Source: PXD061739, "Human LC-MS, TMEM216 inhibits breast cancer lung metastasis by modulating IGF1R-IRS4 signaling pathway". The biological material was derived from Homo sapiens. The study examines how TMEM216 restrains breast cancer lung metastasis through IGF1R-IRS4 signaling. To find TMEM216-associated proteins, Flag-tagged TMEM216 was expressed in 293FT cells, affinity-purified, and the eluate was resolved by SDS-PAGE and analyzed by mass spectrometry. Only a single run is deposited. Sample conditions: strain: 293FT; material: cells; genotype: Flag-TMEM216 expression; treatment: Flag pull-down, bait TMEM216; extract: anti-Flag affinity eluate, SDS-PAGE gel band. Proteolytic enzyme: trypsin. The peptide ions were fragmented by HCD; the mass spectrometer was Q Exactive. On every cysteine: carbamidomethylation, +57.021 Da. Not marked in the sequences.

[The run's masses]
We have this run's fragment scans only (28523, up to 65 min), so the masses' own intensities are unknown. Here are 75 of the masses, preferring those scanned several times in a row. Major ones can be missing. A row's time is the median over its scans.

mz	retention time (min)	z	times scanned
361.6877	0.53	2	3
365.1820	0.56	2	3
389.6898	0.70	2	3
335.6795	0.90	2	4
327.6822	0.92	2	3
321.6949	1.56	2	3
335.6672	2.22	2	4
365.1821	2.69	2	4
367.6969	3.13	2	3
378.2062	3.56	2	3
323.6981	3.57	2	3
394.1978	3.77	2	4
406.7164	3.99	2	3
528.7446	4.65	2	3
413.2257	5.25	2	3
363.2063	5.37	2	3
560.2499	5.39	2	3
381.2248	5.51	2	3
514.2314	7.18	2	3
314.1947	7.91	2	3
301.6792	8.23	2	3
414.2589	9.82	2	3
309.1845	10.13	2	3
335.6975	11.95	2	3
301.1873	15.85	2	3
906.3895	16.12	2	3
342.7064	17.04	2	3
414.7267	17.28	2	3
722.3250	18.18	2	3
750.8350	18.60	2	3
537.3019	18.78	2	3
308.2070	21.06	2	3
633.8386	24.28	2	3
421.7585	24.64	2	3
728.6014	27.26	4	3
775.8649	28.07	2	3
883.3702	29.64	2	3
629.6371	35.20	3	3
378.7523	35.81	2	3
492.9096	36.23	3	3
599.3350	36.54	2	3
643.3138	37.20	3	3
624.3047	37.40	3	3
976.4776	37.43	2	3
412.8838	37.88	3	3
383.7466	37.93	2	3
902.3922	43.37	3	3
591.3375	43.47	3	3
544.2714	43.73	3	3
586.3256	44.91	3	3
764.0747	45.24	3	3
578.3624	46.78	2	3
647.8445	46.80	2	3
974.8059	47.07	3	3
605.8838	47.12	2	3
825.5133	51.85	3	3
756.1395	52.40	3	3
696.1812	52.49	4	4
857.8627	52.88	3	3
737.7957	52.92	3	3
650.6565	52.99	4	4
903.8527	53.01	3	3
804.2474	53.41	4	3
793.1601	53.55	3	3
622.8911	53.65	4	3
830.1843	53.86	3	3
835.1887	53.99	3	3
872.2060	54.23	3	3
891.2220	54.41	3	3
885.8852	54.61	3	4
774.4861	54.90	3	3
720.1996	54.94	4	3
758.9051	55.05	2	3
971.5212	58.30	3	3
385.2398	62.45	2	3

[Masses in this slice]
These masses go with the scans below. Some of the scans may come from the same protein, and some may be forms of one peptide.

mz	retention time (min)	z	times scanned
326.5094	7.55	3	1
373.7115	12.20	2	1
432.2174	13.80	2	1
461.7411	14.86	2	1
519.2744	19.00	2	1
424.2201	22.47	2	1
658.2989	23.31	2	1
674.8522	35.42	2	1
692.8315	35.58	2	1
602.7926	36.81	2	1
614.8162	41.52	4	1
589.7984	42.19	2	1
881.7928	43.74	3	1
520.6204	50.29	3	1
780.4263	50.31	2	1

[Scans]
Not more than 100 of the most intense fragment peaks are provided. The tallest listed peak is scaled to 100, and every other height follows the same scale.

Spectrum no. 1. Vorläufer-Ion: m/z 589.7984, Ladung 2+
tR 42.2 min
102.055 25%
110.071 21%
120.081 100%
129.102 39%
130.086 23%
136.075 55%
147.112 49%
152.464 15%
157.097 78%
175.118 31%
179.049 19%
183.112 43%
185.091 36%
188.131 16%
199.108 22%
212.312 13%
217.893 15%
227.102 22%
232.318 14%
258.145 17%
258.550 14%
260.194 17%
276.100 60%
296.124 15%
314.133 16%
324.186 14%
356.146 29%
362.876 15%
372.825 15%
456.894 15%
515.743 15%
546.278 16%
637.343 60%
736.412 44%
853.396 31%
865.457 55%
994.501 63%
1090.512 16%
Call: SPEEVFMAIR, 99%
What each peak is: [(102.055, "immonium E"), (120.081, "immonium F"), (157.097, "a2"), (175.118, "y1"), (185.091, "b2"), (199.108, "internal PE-CO"), (227.102, "internal PE"), (296.124, "b3-H2O"), (314.133, "b3"), (356.146, "internal PEE"), (546.278, "y9++"), (637.343, "y5"), (736.412, "y6"), (865.457, "y7"), (994.501, "y8")]

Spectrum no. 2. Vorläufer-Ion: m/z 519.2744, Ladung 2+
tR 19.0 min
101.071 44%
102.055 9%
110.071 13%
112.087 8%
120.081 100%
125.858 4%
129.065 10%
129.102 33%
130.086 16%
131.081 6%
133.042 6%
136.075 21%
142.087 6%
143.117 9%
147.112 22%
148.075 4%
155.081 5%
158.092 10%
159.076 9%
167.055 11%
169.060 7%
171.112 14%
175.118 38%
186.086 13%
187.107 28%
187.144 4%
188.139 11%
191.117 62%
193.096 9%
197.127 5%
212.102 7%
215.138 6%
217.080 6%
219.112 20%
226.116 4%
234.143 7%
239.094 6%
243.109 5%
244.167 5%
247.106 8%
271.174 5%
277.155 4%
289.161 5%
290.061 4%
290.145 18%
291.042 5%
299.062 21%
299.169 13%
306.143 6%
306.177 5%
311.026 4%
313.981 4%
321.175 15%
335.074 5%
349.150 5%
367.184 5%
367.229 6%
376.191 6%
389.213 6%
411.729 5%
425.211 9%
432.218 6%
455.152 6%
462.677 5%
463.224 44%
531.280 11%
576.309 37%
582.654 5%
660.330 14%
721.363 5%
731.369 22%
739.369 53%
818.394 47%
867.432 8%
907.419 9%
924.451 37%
Call: IGQYLSSNR, 99%
What each peak is: [(101.071, "immonium Q"), (112.087, "immonium R-NH3"), (136.075, "immonium Y"), (143.117, "a2"), (158.092, "y1-NH3"), (171.112, "b2"), (175.118, "y1"), (271.174, "a3"), (289.161, "y2"), (299.169, "b3"), (349.150, "internal GQY"), (376.191, "y3"), (425.211, "y7-H2O++"), (463.224, "y4"), (576.309, "y5"), (721.363, "y6-H2O"), (731.369, "b7-H2O"), (739.369, "y6"), (867.432, "y7"), (907.419, "y8-NH3"), (924.451, "y8")]

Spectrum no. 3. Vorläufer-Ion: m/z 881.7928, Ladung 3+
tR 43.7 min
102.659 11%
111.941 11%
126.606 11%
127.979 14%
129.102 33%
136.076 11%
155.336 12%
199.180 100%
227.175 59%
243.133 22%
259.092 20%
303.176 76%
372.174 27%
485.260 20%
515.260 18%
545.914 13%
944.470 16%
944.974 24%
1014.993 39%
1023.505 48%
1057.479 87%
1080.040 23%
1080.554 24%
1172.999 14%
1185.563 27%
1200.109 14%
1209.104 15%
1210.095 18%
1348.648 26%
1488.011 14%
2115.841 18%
Call: LLEELGTGLIQQYKPDSTAAPDQR, 90%
What each peak is: [(136.076, "immonium Y"), (199.180, "a2"), (227.175, "b2"), (243.133, "internal LE"), (259.092, "internal EE"), (303.176, "y2"), (372.174, "internal LEE"), (485.260, "b4"), (515.260, "y4"), (944.470, "y17++"), (944.974, "y17++ isotope"), (1014.993, "y19-NH3++"), (1023.505, "y19++"), (1057.479, "y10"), (1080.040, "y20++"), (1185.563, "y11"), (1200.109, "y22-H2O++"), (1209.104, "y22++"), (1348.648, "y12")]

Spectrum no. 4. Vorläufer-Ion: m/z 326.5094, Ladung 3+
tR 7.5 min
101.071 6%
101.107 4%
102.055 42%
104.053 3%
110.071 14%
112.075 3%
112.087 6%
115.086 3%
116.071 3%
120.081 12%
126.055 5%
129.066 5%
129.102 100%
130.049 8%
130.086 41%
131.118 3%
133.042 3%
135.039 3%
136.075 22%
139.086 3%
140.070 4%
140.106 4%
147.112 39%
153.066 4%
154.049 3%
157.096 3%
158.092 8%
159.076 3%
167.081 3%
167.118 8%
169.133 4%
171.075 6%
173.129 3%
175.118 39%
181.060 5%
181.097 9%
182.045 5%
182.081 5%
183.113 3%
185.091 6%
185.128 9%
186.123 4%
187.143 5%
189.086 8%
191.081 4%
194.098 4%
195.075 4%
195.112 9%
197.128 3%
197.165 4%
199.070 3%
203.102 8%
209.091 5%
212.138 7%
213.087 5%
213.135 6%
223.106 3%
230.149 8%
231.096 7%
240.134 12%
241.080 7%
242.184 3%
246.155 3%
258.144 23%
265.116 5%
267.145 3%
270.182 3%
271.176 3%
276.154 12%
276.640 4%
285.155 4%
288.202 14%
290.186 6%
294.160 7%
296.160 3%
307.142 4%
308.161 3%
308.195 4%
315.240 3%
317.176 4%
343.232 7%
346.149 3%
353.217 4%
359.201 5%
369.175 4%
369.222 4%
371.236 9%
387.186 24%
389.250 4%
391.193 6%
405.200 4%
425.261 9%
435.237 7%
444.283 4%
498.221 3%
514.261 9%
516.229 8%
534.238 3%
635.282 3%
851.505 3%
Call: TKLTEEEK, 99%
What each peak is: [(101.107, "immonium K"), (102.055, "immonium E"), (129.102, "y1-H2O"), (130.086, "y1-NH3"), (147.112, "y1"), (194.098, "y3-H2O++"), (203.102, "y3++"), (212.138, "b2-H2O"), (230.149, "b2"), (258.144, "y2-H2O"), (276.154, "y2"), (315.240, "a3"), (343.232, "b3"), (387.186, "y3-H2O"), (405.200, "y3"), (444.283, "b4"), (516.229, "y4-H2O"), (534.238, "y4"), (635.282, "y5")]

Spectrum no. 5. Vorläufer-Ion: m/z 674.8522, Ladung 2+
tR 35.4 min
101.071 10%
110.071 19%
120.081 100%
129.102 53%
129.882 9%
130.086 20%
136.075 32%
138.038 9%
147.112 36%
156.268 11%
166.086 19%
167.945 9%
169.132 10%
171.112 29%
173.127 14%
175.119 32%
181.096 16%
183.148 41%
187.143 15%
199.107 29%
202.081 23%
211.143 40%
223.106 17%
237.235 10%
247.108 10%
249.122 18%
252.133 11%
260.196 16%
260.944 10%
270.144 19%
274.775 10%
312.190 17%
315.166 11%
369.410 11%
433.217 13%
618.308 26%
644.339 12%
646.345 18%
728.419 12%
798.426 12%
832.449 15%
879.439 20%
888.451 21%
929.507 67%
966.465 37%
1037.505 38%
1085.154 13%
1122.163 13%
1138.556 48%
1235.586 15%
Call: LPTASTCMNLLK, 99%
What each peak is: [(129.102, "y1-H2O"), (130.086, "y1-NH3"), (147.112, "y1"), (183.148, "a2"), (211.143, "b2"), (252.133, "internal PTA-H2O"), (260.196, "y2"), (270.144, "internal PTA"), (312.190, "b3"), (618.308, "y11++"), (879.439, "y7"), (966.465, "y8"), (1037.505, "y9"), (1138.556, "y10")]

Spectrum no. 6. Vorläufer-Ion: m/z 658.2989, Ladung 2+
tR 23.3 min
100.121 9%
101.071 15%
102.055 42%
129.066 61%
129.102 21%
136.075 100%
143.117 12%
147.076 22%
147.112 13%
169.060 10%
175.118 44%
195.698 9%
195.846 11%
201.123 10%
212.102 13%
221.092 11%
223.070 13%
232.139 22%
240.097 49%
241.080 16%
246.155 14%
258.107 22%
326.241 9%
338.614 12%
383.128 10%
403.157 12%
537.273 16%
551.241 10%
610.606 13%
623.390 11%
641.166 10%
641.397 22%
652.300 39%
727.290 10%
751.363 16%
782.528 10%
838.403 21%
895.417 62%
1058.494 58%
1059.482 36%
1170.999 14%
Call: EQYGSVDQYAR, 99%
What each peak is: [(101.071, "immonium Q"), (102.055, "a1"), (136.075, "immonium Y"), (175.118, "y1"), (221.092, "internal YG"), (240.097, "b2-H2O"), (241.080, "b2-NH3"), (246.155, "y2"), (258.107, "b2"), (403.157, "b3-H2O"), (537.273, "y4"), (652.300, "y5"), (751.363, "y6"), (838.403, "y7"), (895.417, "y8"), (1058.494, "y9")]

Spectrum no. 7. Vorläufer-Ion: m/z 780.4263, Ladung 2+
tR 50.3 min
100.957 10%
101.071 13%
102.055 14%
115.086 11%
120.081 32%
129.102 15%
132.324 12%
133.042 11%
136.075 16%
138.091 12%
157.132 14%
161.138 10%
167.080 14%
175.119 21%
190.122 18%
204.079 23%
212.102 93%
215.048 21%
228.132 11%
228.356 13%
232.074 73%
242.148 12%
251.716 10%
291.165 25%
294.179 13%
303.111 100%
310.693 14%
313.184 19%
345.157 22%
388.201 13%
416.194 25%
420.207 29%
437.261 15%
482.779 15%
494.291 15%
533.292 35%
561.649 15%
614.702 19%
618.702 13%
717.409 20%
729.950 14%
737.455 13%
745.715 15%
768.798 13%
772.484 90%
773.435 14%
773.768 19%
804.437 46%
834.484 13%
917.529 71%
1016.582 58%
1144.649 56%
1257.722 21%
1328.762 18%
Call: ACALQVLSAILEGSK, 99%
What each peak is: [(101.071, "immonium Q"), (102.055, "immonium E"), (129.102, "y1-H2O"), (133.042, "immonium C(cam)"), (204.079, "a2"), (228.132, "internal QV"), (232.074, "b2"), (242.148, "internal LQ"), (291.165, "y3"), (303.111, "b3"), (313.184, "internal ALQ"), (345.157, "internal CAL"), (388.201, "a4"), (416.194, "b4"), (420.207, "y4"), (533.292, "y5"), (717.409, "y7"), (804.437, "y8"), (917.529, "y9"), (1016.582, "y10"), (1144.649, "y11"), (1257.722, "y12"), (1328.762, "y13")]

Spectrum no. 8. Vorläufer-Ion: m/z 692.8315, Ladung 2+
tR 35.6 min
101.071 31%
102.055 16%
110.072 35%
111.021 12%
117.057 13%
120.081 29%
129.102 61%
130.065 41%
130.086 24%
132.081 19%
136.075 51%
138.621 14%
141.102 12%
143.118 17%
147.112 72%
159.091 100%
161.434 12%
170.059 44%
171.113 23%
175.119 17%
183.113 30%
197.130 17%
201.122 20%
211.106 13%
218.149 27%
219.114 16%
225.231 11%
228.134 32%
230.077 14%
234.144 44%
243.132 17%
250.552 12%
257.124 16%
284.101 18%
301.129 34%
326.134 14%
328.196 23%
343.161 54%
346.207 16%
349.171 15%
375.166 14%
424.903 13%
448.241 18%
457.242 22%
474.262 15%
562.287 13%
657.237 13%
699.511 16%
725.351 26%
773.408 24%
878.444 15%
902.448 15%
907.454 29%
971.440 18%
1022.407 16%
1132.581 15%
Call: WGGIM[Oxidation]VYNVDSK, 99%
What each peak is: [(129.102, "y1-H2O"), (130.086, "y1-NH3"), (136.075, "immonium Y"), (147.112, "y1"), (159.091, "immonium W"), (228.134, "internal GGI"), (234.144, "y2"), (301.129, "b3"), (349.171, "y3"), (375.166, "internal GGIM[Oxidation]"), (448.241, "y4"), (562.287, "y5"), (725.351, "y6"), (907.454, "y8-CH4SO"), (971.440, "y8")]

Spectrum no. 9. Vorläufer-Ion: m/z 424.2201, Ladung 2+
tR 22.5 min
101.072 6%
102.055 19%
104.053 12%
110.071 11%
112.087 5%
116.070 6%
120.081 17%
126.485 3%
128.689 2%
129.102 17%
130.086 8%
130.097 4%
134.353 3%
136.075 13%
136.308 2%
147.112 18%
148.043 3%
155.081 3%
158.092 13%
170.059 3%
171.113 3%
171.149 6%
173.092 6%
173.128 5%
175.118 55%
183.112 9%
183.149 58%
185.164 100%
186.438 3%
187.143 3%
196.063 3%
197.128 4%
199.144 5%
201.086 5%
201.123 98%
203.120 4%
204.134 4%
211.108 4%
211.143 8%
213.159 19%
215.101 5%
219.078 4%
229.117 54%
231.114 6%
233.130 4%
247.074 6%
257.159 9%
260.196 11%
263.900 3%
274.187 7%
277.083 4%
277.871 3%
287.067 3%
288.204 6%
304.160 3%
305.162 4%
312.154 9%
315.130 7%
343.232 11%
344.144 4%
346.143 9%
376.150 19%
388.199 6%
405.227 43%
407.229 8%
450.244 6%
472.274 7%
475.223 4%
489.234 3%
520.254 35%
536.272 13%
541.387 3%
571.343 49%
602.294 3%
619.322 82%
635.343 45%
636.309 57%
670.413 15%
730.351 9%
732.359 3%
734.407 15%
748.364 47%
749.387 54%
Call: VEVDMVR, 99%
What each peak is: [(102.055, "immonium E"), (104.053, "immonium M"), (112.087, "immonium R-NH3"), (158.092, "y1-NH3"), (175.118, "y1"), (201.123, "a2"), (211.108, "b2-H2O"), (229.117, "b2"), (257.159, "y2-NH3"), (274.187, "y2"), (344.144, "internal EVD"), (346.143, "internal VDM"), (388.199, "y3-NH3"), (405.227, "y3"), (520.254, "y4"), (602.294, "y5-NH3"), (619.322, "y5"), (730.351, "y6-H2O"), (748.364, "y6")]

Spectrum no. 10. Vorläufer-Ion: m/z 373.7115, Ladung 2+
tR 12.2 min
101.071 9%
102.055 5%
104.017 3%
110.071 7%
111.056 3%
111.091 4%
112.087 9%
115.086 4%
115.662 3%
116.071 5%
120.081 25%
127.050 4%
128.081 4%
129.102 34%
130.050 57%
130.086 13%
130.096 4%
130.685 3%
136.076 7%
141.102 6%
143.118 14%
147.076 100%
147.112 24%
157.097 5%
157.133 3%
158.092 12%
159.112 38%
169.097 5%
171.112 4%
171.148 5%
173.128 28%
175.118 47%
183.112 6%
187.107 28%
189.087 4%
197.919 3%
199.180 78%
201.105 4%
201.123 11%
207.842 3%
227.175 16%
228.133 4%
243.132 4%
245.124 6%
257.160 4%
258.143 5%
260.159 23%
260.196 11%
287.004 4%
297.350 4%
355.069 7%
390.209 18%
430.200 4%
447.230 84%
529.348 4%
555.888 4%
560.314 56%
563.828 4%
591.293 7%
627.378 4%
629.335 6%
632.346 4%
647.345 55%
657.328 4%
Call: VSLGGASR, 98%
What each peak is: [(112.087, "immonium R-NH3"), (158.092, "y1-NH3"), (159.112, "a2"), (169.097, "b2-H2O"), (175.118, "y1"), (187.107, "b2"), (228.133, "internal LGG"), (245.124, "y2-NH3"), (258.143, "internal SLG"), (390.209, "y4"), (430.200, "y5-NH3"), (447.230, "y5"), (560.314, "y6"), (629.335, "y7-H2O"), (647.345, "y7")]

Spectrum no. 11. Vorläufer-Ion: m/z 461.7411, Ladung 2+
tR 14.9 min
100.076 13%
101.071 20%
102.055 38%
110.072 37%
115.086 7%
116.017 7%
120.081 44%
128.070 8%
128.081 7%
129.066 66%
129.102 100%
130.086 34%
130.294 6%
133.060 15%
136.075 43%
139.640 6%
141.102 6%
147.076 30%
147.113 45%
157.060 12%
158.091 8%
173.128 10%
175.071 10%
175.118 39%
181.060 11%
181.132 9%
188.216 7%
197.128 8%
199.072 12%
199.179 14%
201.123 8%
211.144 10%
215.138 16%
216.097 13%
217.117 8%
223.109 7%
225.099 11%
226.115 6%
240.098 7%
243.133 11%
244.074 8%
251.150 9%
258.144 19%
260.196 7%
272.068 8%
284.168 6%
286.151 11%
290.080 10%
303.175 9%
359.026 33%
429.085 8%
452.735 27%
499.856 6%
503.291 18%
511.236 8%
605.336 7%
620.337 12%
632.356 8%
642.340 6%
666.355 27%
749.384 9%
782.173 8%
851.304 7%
Call: QQYSIQR, 95%
What each peak is: [(101.071, "a1"), (136.075, "immonium Y"), (158.091, "y1-NH3"), (175.118, "y1"), (240.098, "b2-NH3"), (286.151, "y2-NH3"), (303.175, "y2"), (452.735, "precursor-H2O++"), (503.291, "y4"), (666.355, "y5")]

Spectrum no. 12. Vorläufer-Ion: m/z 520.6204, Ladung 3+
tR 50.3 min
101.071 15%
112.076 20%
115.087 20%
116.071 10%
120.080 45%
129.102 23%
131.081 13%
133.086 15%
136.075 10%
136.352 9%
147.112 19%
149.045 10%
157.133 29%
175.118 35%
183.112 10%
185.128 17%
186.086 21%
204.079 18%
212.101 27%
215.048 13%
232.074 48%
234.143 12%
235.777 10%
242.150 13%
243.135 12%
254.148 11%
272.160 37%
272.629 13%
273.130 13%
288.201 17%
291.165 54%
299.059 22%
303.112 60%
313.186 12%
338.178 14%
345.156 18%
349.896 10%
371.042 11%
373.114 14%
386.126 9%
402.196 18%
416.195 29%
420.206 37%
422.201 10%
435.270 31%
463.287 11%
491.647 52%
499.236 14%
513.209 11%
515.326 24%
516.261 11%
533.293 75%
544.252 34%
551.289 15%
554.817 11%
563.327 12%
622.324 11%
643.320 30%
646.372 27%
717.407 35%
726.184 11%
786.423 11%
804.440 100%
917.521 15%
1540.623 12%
Same neutral mass as scan 7, at another charge and at about the same time. Recurring here: that scan's b3, b4, y3, y4, y5, y7, y8 and y9.
Call: ACALQVLSAILEGSK, 99%
What each peak is: [(101.071, "immonium Q"), (129.102, "y1-H2O"), (147.112, "y1"), (157.133, "internal AL-CO"), (185.128, "internal AL"), (204.079, "a2"), (232.074, "b2"), (234.143, "y2"), (242.150, "internal LQ"), (254.148, "internal LSA-H2O"), (272.160, "internal LSA"), (291.165, "y3"), (303.112, "b3"), (313.186, "internal ALQ"), (345.156, "internal CAL"), (402.196, "y4-H2O"), (416.195, "b4"), (420.206, "y4"), (516.261, "y5-NH3"), (533.293, "y5"), (544.252, "b5"), (643.320, "b6"), (646.372, "y6"), (717.407, "y7"), (786.423, "y8-H2O"), (804.440, "y8"), (917.521, "y9")]

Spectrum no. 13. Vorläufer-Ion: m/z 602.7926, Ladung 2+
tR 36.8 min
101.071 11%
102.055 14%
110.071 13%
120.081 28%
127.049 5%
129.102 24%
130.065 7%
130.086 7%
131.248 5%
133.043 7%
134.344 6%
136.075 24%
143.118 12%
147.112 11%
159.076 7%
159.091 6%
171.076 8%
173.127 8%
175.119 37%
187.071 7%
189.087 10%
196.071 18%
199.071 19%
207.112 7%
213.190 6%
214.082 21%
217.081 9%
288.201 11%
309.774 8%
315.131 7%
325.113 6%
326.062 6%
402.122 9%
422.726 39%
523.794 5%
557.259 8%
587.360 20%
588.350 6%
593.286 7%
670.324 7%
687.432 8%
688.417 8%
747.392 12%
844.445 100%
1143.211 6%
Call: GSSEPCWLIR, 99%
What each peak is: [(102.055, "immonium E"), (127.049, "b2-H2O"), (133.043, "immonium C(cam)"), (159.091, "immonium W"), (175.119, "y1"), (189.087, "internal SE-CO"), (199.071, "internal SE-H2O"), (214.082, "b3-H2O"), (217.081, "internal SE"), (288.201, "y2"), (422.726, "y6++"), (587.360, "y4"), (747.392, "y5"), (844.445, "y6")]

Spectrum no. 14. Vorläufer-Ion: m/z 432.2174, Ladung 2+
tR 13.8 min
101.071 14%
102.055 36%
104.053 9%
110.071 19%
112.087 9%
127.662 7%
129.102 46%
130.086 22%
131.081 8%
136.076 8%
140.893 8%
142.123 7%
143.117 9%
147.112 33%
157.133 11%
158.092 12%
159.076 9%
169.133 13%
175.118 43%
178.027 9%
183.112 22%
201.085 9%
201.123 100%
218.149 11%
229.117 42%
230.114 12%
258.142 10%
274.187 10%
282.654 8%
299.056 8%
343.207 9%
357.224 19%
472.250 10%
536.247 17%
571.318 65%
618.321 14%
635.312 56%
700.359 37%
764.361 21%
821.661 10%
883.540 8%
Against scan 9, the neutral mass is about 15.99 Da heavier. Shared peaks include scan 9's b2, y1 and y2. Moved by the same mass: scan 9's y4 to 536.247, y5 to 635.312, y6 to 764.361.
Call: VEVDM[Oxidation]VR, 99%
What each peak is: [(102.055, "immonium E"), (104.053, "immonium M"), (112.087, "immonium R-NH3"), (158.092, "y1-NH3"), (175.118, "y1"), (201.123, "a2"), (229.117, "b2"), (274.187, "y2"), (357.224, "y3-CH4SO"), (472.250, "y4-CH4SO"), (536.247, "y4"), (571.318, "y5-CH4SO"), (635.312, "y5"), (700.359, "y6-CH4SO"), (764.361, "y6")]

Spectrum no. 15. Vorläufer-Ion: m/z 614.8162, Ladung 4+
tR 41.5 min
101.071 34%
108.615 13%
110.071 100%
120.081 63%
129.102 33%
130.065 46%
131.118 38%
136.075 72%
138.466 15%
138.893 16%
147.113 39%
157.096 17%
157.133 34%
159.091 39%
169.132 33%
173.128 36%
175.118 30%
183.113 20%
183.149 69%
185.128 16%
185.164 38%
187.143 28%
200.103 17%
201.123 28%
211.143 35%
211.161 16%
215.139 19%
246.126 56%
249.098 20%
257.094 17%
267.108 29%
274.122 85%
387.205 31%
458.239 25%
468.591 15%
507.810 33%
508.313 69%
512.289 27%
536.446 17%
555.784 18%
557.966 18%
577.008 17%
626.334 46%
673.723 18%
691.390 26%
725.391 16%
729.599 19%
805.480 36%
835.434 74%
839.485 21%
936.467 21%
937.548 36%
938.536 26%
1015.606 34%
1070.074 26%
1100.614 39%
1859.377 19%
Call: ICLAQNSPSTFHYVLVNSLHR, 99%
What each peak is: [(101.071, "immonium Q"), (110.071, "immonium H"), (120.081, "immonium F"), (136.075, "immonium Y"), (175.118, "y1"), (246.126, "a2"), (274.122, "b2"), (387.205, "b3"), (458.239, "b4"), (512.289, "y4"), (626.334, "y5"), (725.391, "y6"), (835.434, "y14++"), (937.548, "y8"), (1100.614, "y9")]

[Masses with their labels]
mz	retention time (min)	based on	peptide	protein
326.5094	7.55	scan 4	TKLTEEEK	CSN1S2 of Bos taurus, a contaminant
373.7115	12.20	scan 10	VSLGGASR	UBE3C
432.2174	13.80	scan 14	VEVDM[Oxidation]VR	PIGS
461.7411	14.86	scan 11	QQYSIQR	UBE3C
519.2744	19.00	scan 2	IGQYLSSNR	NF1
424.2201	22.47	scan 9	VEVDMVR	PIGS
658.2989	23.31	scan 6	EQYGSVDQYAR	HEATR6
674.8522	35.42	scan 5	LPTASTCMNLLK	UBE3C
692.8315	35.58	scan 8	WGGIM[Oxidation]VYNVDSK	PIGS
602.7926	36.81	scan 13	GSSEPCWLIR	HEATR6
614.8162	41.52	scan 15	ICLAQNSPSTFHYVLVNSLHR	NF1
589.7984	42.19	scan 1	SPEEVFMAIR	NF1
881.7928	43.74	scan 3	LLEELGTGLIQQYKPDSTAAPDQR	HEATR6
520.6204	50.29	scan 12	ACALQVLSAILEGSK	HEATR6
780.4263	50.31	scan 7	ACALQVLSAILEGSK	HEATR6

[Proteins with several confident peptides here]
- Scans 1, 2 and 15: 3 peptides of Neurofibromin (NF1, P21359). These scans cover residues 396-416, 1518-1526 and 2355-2364 of its 2839 residues.
- Scans 3, 6, 7, 12 and 13: 4 peptides of HEAT repeat-containing protein 6 (HEATR6, Q6AI08). These scans cover residues 475-489, 646-655, 735-758 and 1031-1041 of its 1181 residues.
- Scans 5, 10 and 11: 3 peptides of Ubiquitin-protein ligase E3C (UBE3C, Q15386). These scans cover residues 14-21, 64-70 and 1045-1056 of its 1083 residues.
- Scans 8, 9 and 14: 2 peptides of GPI-anchor transamidase component PIGS (PIGS, Q96S52). These scans cover residues 356-367 and 378-384 of its 555 residues.